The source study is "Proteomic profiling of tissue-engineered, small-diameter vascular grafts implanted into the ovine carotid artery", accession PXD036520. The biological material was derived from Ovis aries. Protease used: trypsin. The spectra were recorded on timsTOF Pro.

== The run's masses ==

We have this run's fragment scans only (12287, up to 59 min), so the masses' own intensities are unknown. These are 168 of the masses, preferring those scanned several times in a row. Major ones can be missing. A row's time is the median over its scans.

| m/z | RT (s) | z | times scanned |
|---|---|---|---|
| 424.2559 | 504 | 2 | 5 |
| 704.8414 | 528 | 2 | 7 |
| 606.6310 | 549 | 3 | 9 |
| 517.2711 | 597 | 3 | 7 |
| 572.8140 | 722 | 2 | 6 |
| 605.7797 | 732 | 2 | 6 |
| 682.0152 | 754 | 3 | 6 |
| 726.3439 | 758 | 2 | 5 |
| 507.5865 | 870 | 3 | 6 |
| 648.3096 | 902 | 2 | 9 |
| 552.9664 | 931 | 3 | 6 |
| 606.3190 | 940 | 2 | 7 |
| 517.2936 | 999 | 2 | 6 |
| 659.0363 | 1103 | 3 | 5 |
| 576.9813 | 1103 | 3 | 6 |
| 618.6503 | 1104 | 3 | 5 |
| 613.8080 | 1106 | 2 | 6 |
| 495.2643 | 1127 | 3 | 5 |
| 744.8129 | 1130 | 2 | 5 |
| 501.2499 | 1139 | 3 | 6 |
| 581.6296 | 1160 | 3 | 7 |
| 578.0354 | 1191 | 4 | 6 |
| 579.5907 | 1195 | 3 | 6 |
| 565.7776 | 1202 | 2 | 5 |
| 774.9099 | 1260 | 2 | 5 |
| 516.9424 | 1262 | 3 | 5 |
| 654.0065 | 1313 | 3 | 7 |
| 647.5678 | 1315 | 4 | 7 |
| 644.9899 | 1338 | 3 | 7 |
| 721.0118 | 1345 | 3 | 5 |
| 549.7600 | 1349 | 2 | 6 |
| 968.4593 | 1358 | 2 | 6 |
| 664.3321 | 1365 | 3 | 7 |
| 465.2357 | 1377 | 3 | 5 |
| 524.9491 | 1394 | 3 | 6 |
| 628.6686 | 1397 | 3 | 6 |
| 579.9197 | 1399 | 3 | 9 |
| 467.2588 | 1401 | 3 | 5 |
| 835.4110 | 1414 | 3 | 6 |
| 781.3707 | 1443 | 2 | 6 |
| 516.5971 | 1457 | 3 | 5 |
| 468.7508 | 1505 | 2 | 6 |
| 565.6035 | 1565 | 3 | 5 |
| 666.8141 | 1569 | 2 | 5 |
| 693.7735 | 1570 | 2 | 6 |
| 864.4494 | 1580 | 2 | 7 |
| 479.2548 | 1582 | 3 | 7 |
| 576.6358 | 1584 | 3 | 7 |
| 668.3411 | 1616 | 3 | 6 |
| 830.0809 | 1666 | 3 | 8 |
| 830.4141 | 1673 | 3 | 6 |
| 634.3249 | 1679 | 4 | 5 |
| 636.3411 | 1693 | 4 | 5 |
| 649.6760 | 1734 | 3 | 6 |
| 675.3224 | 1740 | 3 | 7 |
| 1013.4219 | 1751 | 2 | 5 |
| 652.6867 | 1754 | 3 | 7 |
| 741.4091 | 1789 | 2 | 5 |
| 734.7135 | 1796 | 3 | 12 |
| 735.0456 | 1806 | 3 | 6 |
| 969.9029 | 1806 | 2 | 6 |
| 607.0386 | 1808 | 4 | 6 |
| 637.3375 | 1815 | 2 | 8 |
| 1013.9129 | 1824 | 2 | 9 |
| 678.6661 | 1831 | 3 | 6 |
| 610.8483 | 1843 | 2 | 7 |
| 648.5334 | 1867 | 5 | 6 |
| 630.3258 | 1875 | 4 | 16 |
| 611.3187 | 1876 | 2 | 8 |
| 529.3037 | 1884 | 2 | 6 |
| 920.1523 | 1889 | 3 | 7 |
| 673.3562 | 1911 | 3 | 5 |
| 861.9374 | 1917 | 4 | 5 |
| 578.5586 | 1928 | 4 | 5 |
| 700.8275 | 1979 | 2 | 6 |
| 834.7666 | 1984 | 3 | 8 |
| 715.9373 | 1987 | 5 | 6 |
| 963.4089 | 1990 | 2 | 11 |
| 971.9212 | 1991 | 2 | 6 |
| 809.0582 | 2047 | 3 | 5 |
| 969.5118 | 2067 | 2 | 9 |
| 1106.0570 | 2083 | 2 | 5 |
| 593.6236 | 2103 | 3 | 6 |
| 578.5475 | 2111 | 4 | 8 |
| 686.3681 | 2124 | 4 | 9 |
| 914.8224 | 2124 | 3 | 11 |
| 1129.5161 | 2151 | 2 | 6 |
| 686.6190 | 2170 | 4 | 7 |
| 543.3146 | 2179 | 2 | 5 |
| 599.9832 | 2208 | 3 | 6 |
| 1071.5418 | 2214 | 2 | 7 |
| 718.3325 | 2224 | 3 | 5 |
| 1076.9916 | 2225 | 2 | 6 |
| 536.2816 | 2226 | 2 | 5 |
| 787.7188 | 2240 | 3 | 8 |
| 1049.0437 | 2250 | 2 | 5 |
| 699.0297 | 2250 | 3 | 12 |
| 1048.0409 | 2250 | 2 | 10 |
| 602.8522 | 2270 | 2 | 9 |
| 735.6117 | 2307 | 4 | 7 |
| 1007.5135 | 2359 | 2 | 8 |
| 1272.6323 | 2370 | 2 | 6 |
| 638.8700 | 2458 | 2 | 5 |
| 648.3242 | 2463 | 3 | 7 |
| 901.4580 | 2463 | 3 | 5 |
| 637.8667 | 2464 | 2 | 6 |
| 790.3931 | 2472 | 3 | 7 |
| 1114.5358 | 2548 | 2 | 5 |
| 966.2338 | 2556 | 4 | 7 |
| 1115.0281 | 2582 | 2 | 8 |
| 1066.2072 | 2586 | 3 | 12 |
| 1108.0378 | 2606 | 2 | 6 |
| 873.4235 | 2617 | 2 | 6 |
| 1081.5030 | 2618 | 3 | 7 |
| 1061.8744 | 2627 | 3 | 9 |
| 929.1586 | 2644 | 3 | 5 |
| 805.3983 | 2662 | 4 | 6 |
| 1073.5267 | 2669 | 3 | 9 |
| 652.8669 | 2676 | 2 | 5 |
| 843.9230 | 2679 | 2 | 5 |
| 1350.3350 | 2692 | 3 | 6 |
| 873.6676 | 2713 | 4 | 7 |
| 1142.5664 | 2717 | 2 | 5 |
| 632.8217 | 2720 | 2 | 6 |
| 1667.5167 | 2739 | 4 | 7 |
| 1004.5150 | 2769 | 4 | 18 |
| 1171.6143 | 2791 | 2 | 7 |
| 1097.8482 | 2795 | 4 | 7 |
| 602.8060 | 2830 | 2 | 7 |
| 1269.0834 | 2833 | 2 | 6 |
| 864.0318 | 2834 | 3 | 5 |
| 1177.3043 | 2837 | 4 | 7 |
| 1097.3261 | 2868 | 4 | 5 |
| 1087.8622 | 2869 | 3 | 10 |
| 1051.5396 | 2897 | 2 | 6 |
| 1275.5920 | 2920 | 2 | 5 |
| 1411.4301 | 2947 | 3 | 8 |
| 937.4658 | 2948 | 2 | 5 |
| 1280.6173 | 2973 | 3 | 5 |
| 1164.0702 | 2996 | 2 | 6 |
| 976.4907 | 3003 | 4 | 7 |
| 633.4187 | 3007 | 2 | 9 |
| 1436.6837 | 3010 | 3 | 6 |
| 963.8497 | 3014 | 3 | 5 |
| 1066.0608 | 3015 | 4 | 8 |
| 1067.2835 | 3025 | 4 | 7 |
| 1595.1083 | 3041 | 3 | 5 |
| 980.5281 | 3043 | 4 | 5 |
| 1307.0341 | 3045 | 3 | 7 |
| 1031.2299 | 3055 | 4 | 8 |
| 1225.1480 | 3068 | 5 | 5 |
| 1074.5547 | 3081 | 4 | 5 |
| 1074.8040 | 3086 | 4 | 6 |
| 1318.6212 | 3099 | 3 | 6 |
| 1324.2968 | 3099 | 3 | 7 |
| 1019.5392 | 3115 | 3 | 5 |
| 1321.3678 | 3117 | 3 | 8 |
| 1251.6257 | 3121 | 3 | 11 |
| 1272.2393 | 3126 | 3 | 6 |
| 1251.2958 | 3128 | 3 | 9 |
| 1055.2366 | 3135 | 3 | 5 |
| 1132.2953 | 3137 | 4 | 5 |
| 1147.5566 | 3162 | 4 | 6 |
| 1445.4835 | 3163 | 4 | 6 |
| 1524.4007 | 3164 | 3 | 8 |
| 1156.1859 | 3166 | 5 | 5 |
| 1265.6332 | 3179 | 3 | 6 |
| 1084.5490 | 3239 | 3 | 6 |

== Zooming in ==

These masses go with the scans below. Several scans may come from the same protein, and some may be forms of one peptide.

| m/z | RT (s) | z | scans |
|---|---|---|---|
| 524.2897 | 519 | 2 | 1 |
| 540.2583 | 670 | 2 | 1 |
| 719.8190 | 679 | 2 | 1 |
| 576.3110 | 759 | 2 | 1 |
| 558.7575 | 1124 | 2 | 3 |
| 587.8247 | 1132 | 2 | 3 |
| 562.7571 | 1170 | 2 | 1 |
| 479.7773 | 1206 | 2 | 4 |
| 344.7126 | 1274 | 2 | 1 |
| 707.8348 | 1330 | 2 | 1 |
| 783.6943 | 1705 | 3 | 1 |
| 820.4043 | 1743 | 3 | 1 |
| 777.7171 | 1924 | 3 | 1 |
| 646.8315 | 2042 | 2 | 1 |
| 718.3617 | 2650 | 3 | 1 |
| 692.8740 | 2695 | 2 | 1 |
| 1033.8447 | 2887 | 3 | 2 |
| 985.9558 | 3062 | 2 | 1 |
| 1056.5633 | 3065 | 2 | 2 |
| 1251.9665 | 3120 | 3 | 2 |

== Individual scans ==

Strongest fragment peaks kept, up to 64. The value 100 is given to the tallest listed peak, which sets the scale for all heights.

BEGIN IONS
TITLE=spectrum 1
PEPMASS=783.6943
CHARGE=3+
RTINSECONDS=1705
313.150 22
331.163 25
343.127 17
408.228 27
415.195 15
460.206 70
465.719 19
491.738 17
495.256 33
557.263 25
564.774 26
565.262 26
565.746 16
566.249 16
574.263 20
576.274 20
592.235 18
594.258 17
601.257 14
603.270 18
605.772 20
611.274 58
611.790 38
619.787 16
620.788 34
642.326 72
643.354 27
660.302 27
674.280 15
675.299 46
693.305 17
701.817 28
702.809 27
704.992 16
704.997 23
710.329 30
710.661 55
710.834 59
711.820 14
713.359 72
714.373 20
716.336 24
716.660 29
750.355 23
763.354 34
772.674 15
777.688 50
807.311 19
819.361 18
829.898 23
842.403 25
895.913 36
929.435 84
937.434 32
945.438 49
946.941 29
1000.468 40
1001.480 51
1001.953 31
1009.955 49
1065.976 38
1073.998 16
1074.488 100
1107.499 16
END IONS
Candidates, best first:
1. TTQETMDKTANQASEAFSGFGK, probability 0.99
Fragment annotation:
ion	m/z
b3-H2O	313.15
b3	331.16
y4	408.23
int TANQ	415.20
b4	460.21
y10-H2O++	491.74
y5	495.26
y11++	564.77
b11++	611.27
y6	642.33
b6-H2O	674.28
b12++	675.30
b13-H2O++	701.82
b13++	710.83
y7	713.36
y15-NH3++	763.35
precursor-H2O+++	777.69
b7	807.31
y8	842.40
y9	929.44
y18++	945.44
y10	1000.47
y19++	1009.96
y20++	1074.00
b10	1107.50

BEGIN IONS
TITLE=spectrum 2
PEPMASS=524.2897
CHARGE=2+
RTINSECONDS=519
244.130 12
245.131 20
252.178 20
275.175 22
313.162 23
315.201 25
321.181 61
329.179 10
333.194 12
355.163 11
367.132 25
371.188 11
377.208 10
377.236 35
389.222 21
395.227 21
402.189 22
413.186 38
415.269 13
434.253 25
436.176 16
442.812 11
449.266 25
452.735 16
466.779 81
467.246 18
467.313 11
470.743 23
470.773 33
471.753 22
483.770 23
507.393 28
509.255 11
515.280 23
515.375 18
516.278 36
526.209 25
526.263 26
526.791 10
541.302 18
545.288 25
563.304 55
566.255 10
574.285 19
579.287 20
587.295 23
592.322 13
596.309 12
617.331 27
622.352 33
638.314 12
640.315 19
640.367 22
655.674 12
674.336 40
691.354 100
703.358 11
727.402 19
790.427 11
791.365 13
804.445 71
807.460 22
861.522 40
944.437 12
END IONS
Candidates, best first:
1. DKIQEISSK, probability 0.99
Fragment annotation:
ion	m/z
b2	244.13
y3	321.18
y4	434.25
y8++	466.78
precursor-H2O++	515.28
y5-H2O	545.29
y5	563.30
b5-H2O	596.31
y6-NH3	674.34
y6	691.35
b6	727.40
y7	804.45

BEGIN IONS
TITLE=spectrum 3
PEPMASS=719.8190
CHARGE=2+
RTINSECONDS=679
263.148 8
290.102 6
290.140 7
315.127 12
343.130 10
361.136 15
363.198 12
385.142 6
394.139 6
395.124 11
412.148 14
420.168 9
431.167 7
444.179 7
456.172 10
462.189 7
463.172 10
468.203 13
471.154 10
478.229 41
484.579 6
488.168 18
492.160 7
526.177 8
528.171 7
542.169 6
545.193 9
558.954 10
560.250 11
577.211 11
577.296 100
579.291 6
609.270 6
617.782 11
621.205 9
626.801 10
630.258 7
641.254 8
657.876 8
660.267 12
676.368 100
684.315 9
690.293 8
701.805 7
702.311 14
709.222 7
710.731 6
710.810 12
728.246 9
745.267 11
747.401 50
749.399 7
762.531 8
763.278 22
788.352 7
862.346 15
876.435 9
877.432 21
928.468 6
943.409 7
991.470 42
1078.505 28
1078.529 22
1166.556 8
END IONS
Candidates, best first:
1. ADSSSDEAVVDTSR, probability 0.99
Fragment annotation:
ion	m/z
b4	361.14
y3	363.20
y4	478.23
y5	577.30
y12-H2O++	617.78
y6	676.37
precursor-H2O++	710.81
b8-H2O	745.27
y7	747.40
b8	763.28
b9	862.35
b10-H2O	943.41
y9	991.47
y10	1078.51

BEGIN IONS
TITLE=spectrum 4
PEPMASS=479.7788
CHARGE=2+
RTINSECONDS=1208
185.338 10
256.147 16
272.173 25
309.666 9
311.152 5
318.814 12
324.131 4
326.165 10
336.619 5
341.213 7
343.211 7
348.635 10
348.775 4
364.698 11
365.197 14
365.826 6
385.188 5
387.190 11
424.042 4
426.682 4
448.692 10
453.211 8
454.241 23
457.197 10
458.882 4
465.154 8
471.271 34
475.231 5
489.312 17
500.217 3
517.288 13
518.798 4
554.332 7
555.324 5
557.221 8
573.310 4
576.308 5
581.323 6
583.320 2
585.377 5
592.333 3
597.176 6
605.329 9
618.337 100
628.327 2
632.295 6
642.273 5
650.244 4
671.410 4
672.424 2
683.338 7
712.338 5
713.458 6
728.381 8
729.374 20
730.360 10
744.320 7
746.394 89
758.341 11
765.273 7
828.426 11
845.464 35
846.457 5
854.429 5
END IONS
Candidates, best first:
1. LVQFQAPR, probability 0.99
Fragment annotation:
ion	m/z
y2	272.17
y5++	309.67
b3	341.21
y3	343.21
y4-NH3	454.24
y4	471.27
int QFQA	475.23
y5	618.34
y6-NH3	729.37
y6	746.39
y7-NH3	828.43
y7	845.46

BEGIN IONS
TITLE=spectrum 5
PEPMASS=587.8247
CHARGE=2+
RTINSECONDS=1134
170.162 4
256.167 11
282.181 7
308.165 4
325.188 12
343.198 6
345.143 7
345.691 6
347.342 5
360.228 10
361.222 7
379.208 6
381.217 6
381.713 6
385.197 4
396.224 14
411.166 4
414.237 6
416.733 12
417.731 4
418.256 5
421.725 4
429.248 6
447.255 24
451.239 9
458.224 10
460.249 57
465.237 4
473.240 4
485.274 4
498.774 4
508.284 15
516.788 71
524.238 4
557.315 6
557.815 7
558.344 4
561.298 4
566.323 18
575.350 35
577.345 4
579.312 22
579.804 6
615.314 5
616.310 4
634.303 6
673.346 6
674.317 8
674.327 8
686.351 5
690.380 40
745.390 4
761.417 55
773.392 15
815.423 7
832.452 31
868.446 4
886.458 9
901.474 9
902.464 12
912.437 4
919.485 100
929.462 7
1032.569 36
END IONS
Candidates, best first: unidentified

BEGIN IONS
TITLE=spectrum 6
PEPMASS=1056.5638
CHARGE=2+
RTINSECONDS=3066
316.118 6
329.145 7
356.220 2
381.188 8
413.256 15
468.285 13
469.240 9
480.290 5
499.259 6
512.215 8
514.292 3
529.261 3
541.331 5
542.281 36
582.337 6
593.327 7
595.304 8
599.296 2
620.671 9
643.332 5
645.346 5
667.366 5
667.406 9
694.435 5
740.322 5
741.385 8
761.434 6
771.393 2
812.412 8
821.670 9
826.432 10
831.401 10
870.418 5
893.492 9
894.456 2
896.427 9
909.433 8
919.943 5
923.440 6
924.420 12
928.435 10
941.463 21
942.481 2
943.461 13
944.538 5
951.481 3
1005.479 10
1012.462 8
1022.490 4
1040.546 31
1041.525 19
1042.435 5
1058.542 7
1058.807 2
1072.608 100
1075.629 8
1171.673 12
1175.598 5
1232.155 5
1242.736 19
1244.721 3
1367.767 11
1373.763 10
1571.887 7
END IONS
Candidates, best first:
1. DLLEAAQEAVPPADIVFSVK, probability 0.90
Fragment annotation:
ion	m/z
int AQE	329.15
int LLE	356.22
y4	480.29
a5	514.29
b5	542.28
b6-H2O	595.30
b7	741.39
b8	870.42
b9-H2O	923.44
b9-NH3	924.42
b9	941.46
b10	1040.55
y10	1072.61
y11	1171.67
y12	1242.74

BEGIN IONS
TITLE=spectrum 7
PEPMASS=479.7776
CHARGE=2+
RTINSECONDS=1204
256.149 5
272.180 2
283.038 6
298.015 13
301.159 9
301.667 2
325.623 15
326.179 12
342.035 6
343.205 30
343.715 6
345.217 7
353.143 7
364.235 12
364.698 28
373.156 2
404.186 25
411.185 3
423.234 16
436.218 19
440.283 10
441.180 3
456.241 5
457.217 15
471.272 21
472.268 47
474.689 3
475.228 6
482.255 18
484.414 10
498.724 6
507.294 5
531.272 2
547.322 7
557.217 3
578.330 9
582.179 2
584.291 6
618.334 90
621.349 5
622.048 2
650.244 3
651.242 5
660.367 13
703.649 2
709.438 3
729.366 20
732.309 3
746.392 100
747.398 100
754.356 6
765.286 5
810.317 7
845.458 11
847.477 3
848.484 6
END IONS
The same precursor as scan 4 and at about the same time. Recurring here: scan 4's y3, y4, y5, y6 and y7.
Candidates, best first:
1. LVQFQAPR, probability 0.99
Fragment annotation:
ion	m/z
y5-NH3++	301.16
y3-NH3	326.18
y3	343.21
y7++	423.23
y4	471.27
int QFQA	475.23
y5	618.33
y6-NH3	729.37
y6	746.39
y7	845.46

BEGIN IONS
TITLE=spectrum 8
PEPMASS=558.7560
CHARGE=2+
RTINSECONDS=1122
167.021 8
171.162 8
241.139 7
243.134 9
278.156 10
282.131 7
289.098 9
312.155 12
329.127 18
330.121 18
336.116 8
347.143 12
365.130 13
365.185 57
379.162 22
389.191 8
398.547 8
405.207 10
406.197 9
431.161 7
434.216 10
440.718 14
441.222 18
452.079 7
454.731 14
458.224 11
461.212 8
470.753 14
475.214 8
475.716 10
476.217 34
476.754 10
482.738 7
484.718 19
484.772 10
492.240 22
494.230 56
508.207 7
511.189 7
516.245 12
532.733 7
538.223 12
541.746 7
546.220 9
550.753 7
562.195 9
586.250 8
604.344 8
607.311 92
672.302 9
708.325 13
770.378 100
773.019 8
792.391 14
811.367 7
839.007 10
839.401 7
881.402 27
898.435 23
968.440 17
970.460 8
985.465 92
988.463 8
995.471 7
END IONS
Candidates, best first:
1. MSQYLESMK, probability 0.99
Fragment annotation:
ion	m/z
int LE	243.13
y2	278.16
b3-H2O	329.13
b3	347.14
y3	365.19
int SQY	379.16
int YLE	406.20
y7-H2O++	440.72
y4-H2O	476.22
y8-NH3++	484.72
y4	494.23
y5	607.31
y6	770.38
y7-NH3	881.40
y7	898.44
y8-NH3	968.44
y8	985.47

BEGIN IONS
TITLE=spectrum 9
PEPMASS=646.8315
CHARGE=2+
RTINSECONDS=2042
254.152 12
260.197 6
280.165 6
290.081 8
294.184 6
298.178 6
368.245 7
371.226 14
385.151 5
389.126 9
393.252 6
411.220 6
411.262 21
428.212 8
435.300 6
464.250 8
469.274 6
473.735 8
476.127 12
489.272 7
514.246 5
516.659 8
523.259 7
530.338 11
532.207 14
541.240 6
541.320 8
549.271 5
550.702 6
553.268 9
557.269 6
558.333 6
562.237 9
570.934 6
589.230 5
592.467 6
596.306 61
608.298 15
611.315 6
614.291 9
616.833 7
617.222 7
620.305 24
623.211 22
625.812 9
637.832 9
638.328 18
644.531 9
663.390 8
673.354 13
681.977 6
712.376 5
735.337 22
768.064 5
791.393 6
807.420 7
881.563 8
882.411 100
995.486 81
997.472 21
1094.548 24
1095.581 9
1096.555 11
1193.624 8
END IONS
Candidates, best first:
1. TPVLFDAC[Carbamidomethyl]EIK, probability 0.99
Fragment annotation:
ion	m/z
y2	260.20
b3-H2O	280.17
int C[Carbamidomethyl]E	290.08
b3	298.18
y3-H2O	371.23
b4-H2O	393.25
b4	411.26
a5	530.34
y4	549.27
b5	558.33
y10++	596.31
y5	620.31
precursor-H2O++	637.83
precursor-NH3++	638.33
b6	673.35
y6	735.34
y7	882.41
y8	995.49
y9	1094.55

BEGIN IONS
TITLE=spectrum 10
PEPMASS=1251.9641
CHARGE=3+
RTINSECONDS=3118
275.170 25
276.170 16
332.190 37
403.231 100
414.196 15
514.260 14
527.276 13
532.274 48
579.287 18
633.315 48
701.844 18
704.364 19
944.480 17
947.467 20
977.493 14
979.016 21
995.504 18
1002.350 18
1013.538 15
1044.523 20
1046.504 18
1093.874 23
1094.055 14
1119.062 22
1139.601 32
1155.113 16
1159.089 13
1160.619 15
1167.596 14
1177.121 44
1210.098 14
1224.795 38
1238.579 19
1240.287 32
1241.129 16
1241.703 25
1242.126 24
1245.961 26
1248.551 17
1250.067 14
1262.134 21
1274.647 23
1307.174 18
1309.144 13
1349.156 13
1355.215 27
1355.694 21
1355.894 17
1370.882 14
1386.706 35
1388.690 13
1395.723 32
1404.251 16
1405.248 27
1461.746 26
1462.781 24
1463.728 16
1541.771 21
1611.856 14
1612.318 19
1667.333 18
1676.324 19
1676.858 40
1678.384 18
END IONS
Candidates, best first:
1. GLQDLKQQVEGAAQEAVTSAGTAVQQVVDQATEAGQK, probability 0.90
Fragment annotation:
ion	m/z
y2	275.17
y3	332.19
y4	403.23
b4	414.20
y5-H2O	514.26
b5	527.28
y5	532.27
y6	633.32
y7	704.36
y19++	944.48
b19++	977.49
y21++	1044.52
y10	1046.50
b23-NH3++	1119.06
b10	1139.60
b24++	1177.12
b25++	1241.13
precursor-H2O+++	1245.96
b28-NH3++	1395.72
b28++	1404.25
b29++	1461.75
y31-NH3++	1541.77
b33-H2O++	1667.33
b33++	1676.32

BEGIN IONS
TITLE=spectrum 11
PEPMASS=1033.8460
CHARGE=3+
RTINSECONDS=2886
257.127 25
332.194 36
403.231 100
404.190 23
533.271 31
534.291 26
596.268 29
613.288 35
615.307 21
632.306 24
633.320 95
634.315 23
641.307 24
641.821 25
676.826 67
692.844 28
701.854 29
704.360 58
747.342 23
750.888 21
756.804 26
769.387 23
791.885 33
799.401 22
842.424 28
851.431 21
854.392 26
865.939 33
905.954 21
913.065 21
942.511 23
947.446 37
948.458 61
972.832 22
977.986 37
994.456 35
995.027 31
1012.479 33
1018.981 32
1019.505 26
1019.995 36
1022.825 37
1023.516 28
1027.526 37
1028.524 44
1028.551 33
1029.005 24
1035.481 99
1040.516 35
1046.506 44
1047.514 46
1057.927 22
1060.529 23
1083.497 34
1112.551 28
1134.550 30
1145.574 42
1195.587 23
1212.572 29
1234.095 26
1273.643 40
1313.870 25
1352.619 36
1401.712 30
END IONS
Relative to scan 10, this peptide measures about 654.35 Da lighter. Recurring here: scan 10's y3, y4, y6, y7 and y10.
Candidates, best first:
1. QQVEGAAQEAVTSAGTAVQQVVDQATEAGQK, probability 0.90
Fragment annotation:
ion	m/z
b2	257.13
y3	332.19
y4	403.23
b6-NH3	596.27
b6	613.29
y6-H2O	615.31
y6	633.32
y13-NH3++	692.84
y7	704.36
y14++	750.89
y9	947.45
b10-H2O	994.46
b10	1012.48
y10	1046.51
y10 iso1	1047.51
y11	1145.57
b12	1212.57
y12	1273.64
b14-H2O	1352.62
y13	1401.71

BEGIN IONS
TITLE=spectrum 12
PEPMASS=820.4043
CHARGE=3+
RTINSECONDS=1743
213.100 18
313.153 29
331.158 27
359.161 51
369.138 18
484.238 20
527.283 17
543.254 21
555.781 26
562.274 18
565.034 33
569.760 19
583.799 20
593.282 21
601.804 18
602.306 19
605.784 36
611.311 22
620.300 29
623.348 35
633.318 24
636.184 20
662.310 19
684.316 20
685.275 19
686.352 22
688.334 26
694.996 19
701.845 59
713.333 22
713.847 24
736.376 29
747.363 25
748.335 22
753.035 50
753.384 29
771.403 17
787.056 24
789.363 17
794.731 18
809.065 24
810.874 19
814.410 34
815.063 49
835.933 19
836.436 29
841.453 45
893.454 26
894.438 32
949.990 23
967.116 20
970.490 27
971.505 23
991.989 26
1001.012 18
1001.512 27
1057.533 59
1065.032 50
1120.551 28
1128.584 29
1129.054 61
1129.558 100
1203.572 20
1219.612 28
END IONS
Candidates, best first:
1. TTQETIDKTANQASEAFSGFGKK, probability 0.99
Fragment annotation:
ion	m/z
b3-H2O	313.15
b3	331.16
y11-H2O++	555.78
b11-H2O++	593.28
b11++	602.31
y12-NH3++	620.30
y6	623.35
b13++	701.85
y7-NH3	753.38
b7	789.36
precursor-H2O+++	814.41
y16++	835.93
y16++ iso1	836.44
y8	841.45
y17++	893.45
y18++	949.99
y9	970.49
y19-NH3++	991.99
y10	1057.53
y20++	1065.03
y21-NH3++	1120.55
y11	1128.58
y21++	1129.05
y21++ iso1	1129.56
b11	1203.57

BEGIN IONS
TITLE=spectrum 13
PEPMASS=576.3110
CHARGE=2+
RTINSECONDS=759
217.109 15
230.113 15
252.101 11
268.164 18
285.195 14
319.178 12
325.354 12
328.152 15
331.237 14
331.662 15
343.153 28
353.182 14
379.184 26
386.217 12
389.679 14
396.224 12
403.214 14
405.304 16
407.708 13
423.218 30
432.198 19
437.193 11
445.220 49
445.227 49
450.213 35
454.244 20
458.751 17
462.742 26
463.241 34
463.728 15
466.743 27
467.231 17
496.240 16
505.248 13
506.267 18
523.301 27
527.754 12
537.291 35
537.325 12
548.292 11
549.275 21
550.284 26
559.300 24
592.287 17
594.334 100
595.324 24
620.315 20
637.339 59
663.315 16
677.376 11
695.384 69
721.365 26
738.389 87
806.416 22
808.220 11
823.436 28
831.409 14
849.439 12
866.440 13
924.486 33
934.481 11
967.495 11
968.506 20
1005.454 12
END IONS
Candidates, best first: unknown

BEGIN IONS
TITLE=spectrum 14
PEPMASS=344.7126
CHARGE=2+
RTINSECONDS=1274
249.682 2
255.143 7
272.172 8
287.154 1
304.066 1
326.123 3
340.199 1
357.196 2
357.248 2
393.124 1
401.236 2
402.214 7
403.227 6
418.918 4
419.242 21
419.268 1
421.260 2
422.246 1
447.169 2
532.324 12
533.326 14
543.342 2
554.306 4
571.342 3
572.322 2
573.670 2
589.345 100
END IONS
Candidates, best first:
1. VGGTKAR, probability 0.40
Fragment annotation:
ion	m/z
y5	532.32
y6-H2O	571.34
y6-NH3	572.32
y6	589.35

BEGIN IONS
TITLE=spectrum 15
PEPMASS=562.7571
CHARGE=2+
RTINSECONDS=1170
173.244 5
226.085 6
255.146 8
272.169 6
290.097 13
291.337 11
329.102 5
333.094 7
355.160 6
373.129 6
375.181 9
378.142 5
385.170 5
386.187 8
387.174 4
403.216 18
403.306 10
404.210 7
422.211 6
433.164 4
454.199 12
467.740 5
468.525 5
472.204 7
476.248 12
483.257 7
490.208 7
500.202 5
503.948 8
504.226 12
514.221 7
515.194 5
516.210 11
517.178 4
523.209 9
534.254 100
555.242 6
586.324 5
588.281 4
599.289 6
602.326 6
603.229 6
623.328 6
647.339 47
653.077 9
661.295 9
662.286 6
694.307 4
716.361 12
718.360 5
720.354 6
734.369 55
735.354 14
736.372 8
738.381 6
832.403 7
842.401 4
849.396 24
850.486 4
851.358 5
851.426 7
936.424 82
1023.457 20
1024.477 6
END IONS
Candidates, best first:
1. TSSDSLMMPR, probability 0.99
Fragment annotation:
ion	m/z
y2-NH3	255.15
y2	272.17
int SSD	290.10
b4-H2O	373.13
y3-NH3	386.19
y3	403.22
y4	534.25
y5	647.34
y6-H2O	716.36
y6	734.37
y7	849.40
y8	936.42
y9	1023.46

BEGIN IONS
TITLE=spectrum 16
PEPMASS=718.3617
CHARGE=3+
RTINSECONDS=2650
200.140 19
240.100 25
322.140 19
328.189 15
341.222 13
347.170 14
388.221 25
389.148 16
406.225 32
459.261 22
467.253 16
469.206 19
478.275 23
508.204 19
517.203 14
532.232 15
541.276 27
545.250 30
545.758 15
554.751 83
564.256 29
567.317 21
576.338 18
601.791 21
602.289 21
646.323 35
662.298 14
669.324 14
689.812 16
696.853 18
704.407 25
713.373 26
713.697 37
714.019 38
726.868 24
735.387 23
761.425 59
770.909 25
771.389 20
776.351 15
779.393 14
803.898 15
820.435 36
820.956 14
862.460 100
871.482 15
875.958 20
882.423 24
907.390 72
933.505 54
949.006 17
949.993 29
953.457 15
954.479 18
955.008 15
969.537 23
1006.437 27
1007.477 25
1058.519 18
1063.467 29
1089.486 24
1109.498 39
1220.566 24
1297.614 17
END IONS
Candidates, best first:
1. C[Pyro-carbamidomethyl]LAVHPDMVTIATGQVAGTTK, probability 0.70
Fragment annotation:
ion	m/z
y4-H2O	388.22
y4	406.23
y5-H2O	459.26
y10++	467.25
b10-H2O++	545.25
b5	564.26
y6	576.34
b11-H2O++	601.79
b11-H2O++ iso1	602.29
b12++	646.32
y7	704.41
y8	761.43
b7	776.35
y9	862.46
b8	907.39
y10	933.51
y19++	949.01
b19++	953.46
b9	1006.44
b10-H2O	1089.49
b11	1220.57

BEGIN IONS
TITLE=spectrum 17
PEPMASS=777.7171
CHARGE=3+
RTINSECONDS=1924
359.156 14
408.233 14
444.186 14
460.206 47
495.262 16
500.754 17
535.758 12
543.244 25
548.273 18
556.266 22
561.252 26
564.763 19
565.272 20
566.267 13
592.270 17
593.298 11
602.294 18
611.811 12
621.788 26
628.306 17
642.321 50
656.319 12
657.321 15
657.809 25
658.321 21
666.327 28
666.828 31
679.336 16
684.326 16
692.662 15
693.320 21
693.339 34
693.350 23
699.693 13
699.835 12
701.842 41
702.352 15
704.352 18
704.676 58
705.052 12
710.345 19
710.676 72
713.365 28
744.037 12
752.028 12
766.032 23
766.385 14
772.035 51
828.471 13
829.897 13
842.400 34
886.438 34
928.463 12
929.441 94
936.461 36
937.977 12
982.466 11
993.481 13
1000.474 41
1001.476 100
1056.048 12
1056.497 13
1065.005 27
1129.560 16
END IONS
Relative to scan 12, the neutral mass is about 128.06 Da lighter. The peaks in common include that scan's b11++ and b13++. Moved by the same mass, divided by the ion's charge: scan 12's y21++ to 1065.01 (y20++ here).
Candidates, best first:
1. TTQETIDKTANQASEAFSGFGK, probability 0.90
Fragment annotation:
ion	m/z
int TQE	359.16
b4	460.21
y5	495.26
b9-H2O++	500.75
b5-H2O	543.24
y11-NH3++	556.27
b5	561.25
y11++	564.76
b11-H2O++	593.30
b11++	602.29
y12++	621.79
y6	642.32
b6-H2O	656.32
y13++	657.32
b12-NH3++	657.81
b12++	666.33
b12++ iso1	666.83
b13-NH3++	693.34
b13++	701.84
y20+++	710.35
y7	713.37
precursor-NH3+++	772.04
y8	842.40
y9	929.44
y18++	936.46
y10-H2O	982.47
y10	1000.47
b9-NH3	1001.48
y20-NH3++	1056.50
y20++	1065.01

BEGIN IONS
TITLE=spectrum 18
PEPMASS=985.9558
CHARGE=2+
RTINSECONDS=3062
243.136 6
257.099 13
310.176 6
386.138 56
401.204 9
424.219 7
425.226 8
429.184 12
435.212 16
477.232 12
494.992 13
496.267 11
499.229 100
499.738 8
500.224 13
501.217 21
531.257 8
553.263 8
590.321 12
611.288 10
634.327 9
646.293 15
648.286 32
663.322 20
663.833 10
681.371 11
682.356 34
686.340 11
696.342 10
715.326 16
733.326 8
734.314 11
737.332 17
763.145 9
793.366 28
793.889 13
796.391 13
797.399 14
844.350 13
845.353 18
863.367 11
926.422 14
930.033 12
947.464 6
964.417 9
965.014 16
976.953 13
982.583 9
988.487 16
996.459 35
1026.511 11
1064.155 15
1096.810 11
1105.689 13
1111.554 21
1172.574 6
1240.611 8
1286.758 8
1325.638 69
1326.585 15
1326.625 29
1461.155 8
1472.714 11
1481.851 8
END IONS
Candidates, best first:
1. C[Pyro-carbamidomethyl]LELFSELAEDKENYK, probability 0.75
Fragment annotation:
ion	m/z
b2	257.10
y2	310.18
b3	386.14
int SELA	401.20
y3	424.22
b4	499.23
y4	553.26
y10-NH3++	611.29
b5	646.29
y11++	663.32
b6-H2O	715.33
b6	733.33
y6	796.39
b7-H2O	844.35
precursor-H2O++	976.95
y8	996.46
y11	1325.64
y12	1472.71

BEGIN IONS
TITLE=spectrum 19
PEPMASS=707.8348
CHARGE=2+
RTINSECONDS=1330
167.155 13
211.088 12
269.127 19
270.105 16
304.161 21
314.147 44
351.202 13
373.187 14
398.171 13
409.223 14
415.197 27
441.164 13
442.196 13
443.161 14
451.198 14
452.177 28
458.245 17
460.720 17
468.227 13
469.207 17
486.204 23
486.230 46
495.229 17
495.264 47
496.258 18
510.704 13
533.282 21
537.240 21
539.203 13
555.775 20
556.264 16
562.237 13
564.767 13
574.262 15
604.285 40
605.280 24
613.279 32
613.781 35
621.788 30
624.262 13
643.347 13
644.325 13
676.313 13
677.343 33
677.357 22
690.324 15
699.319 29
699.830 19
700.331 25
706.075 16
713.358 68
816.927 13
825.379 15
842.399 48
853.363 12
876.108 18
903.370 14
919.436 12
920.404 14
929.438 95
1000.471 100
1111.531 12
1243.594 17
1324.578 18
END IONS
Relative to scan 17, this peptide measures about 916.47 Da lighter. Recurring here: that scan's y5, y7, y8, y9, y10, y11++ and y12++.
Candidates, best first:
1. TANQASEAFSGFGK, probability 0.99
Fragment annotation:
ion	m/z
b3-H2O	269.13
b3-NH3	270.11
int ANQ	314.15
y3	351.20
b4-NH3	398.17
b4	415.20
b5-H2O	468.23
b5-NH3	469.21
b5	486.23
y5	495.26
y11-NH3++	556.26
y11++	564.77
y12-NH3++	613.28
y12-NH3++ iso1	613.78
y12++	621.79
precursor-NH3++	699.32
y7	713.36
y8-NH3	825.38
y8	842.40
b9-NH3	903.37
b9	920.40
y9	929.44
y10	1000.47

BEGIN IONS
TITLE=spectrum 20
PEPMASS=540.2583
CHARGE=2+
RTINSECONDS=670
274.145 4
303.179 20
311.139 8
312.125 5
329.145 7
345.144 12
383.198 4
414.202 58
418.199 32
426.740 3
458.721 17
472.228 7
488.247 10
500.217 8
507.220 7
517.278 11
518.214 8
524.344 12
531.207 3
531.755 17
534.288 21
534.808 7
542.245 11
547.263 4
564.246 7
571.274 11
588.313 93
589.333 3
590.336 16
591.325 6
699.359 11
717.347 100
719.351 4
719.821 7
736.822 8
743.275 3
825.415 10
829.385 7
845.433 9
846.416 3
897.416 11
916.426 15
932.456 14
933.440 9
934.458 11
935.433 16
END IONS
Candidates, best first:
1. FSQEAVDAGR, probability 0.99
Fragment annotation:
ion	m/z
y3	303.18
int QEA-H2O	311.14
int QEA	329.15
int SQE	345.14
y8-H2O++	414.20
y4	418.20
y5	517.28
precursor-NH3++	531.76
y6-NH3	571.27
y6	588.31
y7-H2O	699.36
y7	717.35
y9	932.46

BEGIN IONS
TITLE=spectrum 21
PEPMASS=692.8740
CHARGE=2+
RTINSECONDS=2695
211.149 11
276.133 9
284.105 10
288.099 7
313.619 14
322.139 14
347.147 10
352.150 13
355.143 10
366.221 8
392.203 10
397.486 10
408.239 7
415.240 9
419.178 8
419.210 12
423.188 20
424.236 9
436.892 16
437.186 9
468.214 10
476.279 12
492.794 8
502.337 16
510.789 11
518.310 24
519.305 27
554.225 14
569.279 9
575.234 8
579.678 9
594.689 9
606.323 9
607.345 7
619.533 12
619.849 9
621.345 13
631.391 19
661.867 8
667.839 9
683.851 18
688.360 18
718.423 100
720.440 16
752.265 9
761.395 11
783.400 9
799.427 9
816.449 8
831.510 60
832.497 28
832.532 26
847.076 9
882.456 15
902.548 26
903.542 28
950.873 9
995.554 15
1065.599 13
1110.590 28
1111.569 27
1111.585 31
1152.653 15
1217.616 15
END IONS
Candidates, best first:
1. MTSYALSIPFVR, probability 0.90
Fragment annotation:
ion	m/z
int SYA	322.14
int TSY	352.15
int TSYA	423.19
y4	518.31
b5	554.23
y5	631.39
precursor-H2O++	683.85
y6	718.42
y7	831.51
y8	902.55
y9	1065.60
b10	1111.57
y10	1152.65

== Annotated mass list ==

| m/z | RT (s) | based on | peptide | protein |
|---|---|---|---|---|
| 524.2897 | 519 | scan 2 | DKIQEISSK | LAMA4 |
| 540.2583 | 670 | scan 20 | FSQEAVDAGR | Laminin G domain-containing protein (A0A836CTA9) |
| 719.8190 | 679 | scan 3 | ADSSSDEAVVDTSR | LAMA4 |
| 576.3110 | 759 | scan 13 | unassigned | - |
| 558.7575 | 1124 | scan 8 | MSQYLESMK | CYB5R3 |
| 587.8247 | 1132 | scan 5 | unassigned | - |
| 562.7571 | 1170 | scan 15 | TSSDSLMMPR | LAMA4 |
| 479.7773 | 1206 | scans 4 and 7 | LVQFQAPR | FAHD2A |
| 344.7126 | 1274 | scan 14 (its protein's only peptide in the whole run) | VGGTKAR (only a guess) | DIS3L2, if the peptide is right (rests on one peptide) |
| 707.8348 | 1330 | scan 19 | TANQASEAFSGFGK | Adipogenesis regulatory factor (A0A835ZRK7) |
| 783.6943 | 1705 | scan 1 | TTQETMDKTANQASEAFSGFGK | a variant or close relative of Adipogenesis regulatory factor (A0A835ZRK7) |
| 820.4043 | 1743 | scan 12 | TTQETIDKTANQASEAFSGFGKK | Adipogenesis regulatory factor (A0A835ZRK7) |
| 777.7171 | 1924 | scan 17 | TTQETIDKTANQASEAFSGFGK | Adipogenesis regulatory factor (A0A835ZRK7) |
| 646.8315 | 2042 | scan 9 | TPVLFDAC[Carbamidomethyl]EIK | ANXA11 |
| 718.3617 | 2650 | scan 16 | C[Pyro-carbamidomethyl]LAVHPDMVTIATGQVAGTTK (uncertain) | EML2, if the peptide is right |
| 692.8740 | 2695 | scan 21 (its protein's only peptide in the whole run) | MTSYALSIPFVR | HADHA (rests on one peptide) |
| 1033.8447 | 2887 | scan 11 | QQVEGAAQEAVTSAGTAVQQVVDQATEAGQK | Adipogenesis regulatory factor (A0A835ZRK7) |
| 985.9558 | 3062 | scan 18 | C[Pyro-carbamidomethyl]LELFSELAEDKENYK (uncertain) | Uncharacterized protein (A0A836CS67), if the peptide is right |
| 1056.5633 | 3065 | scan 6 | DLLEAAQEAVPPADIVFSVK | Laminin G domain-containing protein (A0A836CTA9) |
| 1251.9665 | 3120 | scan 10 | GLQDLKQQVEGAAQEAVTSAGTAVQQVVDQATEAGQK | Adipogenesis regulatory factor (A0A835ZRK7) |

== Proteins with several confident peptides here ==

- Scans 1, 10, 11, 12, 17 and 19: 6 peptides of Adipogenesis regulatory factor (JEQ12_013041, A0A835ZRK7) or of its close relatives.
- Scans 2, 3 and 15: 3 peptides of Laminin subunit alpha-4 (LAMA4, A0A6P3TGC1). These scans cover residues 393-401, 536-545 and 683-696 of its 1824 residues.
- Scans 6 and 20: 2 peptides of Laminin G domain-containing protein (JEQ12_007850, A0A836CTA9). These scans cover residues 1258-1277 and 1306-1315 of its 2320 residues.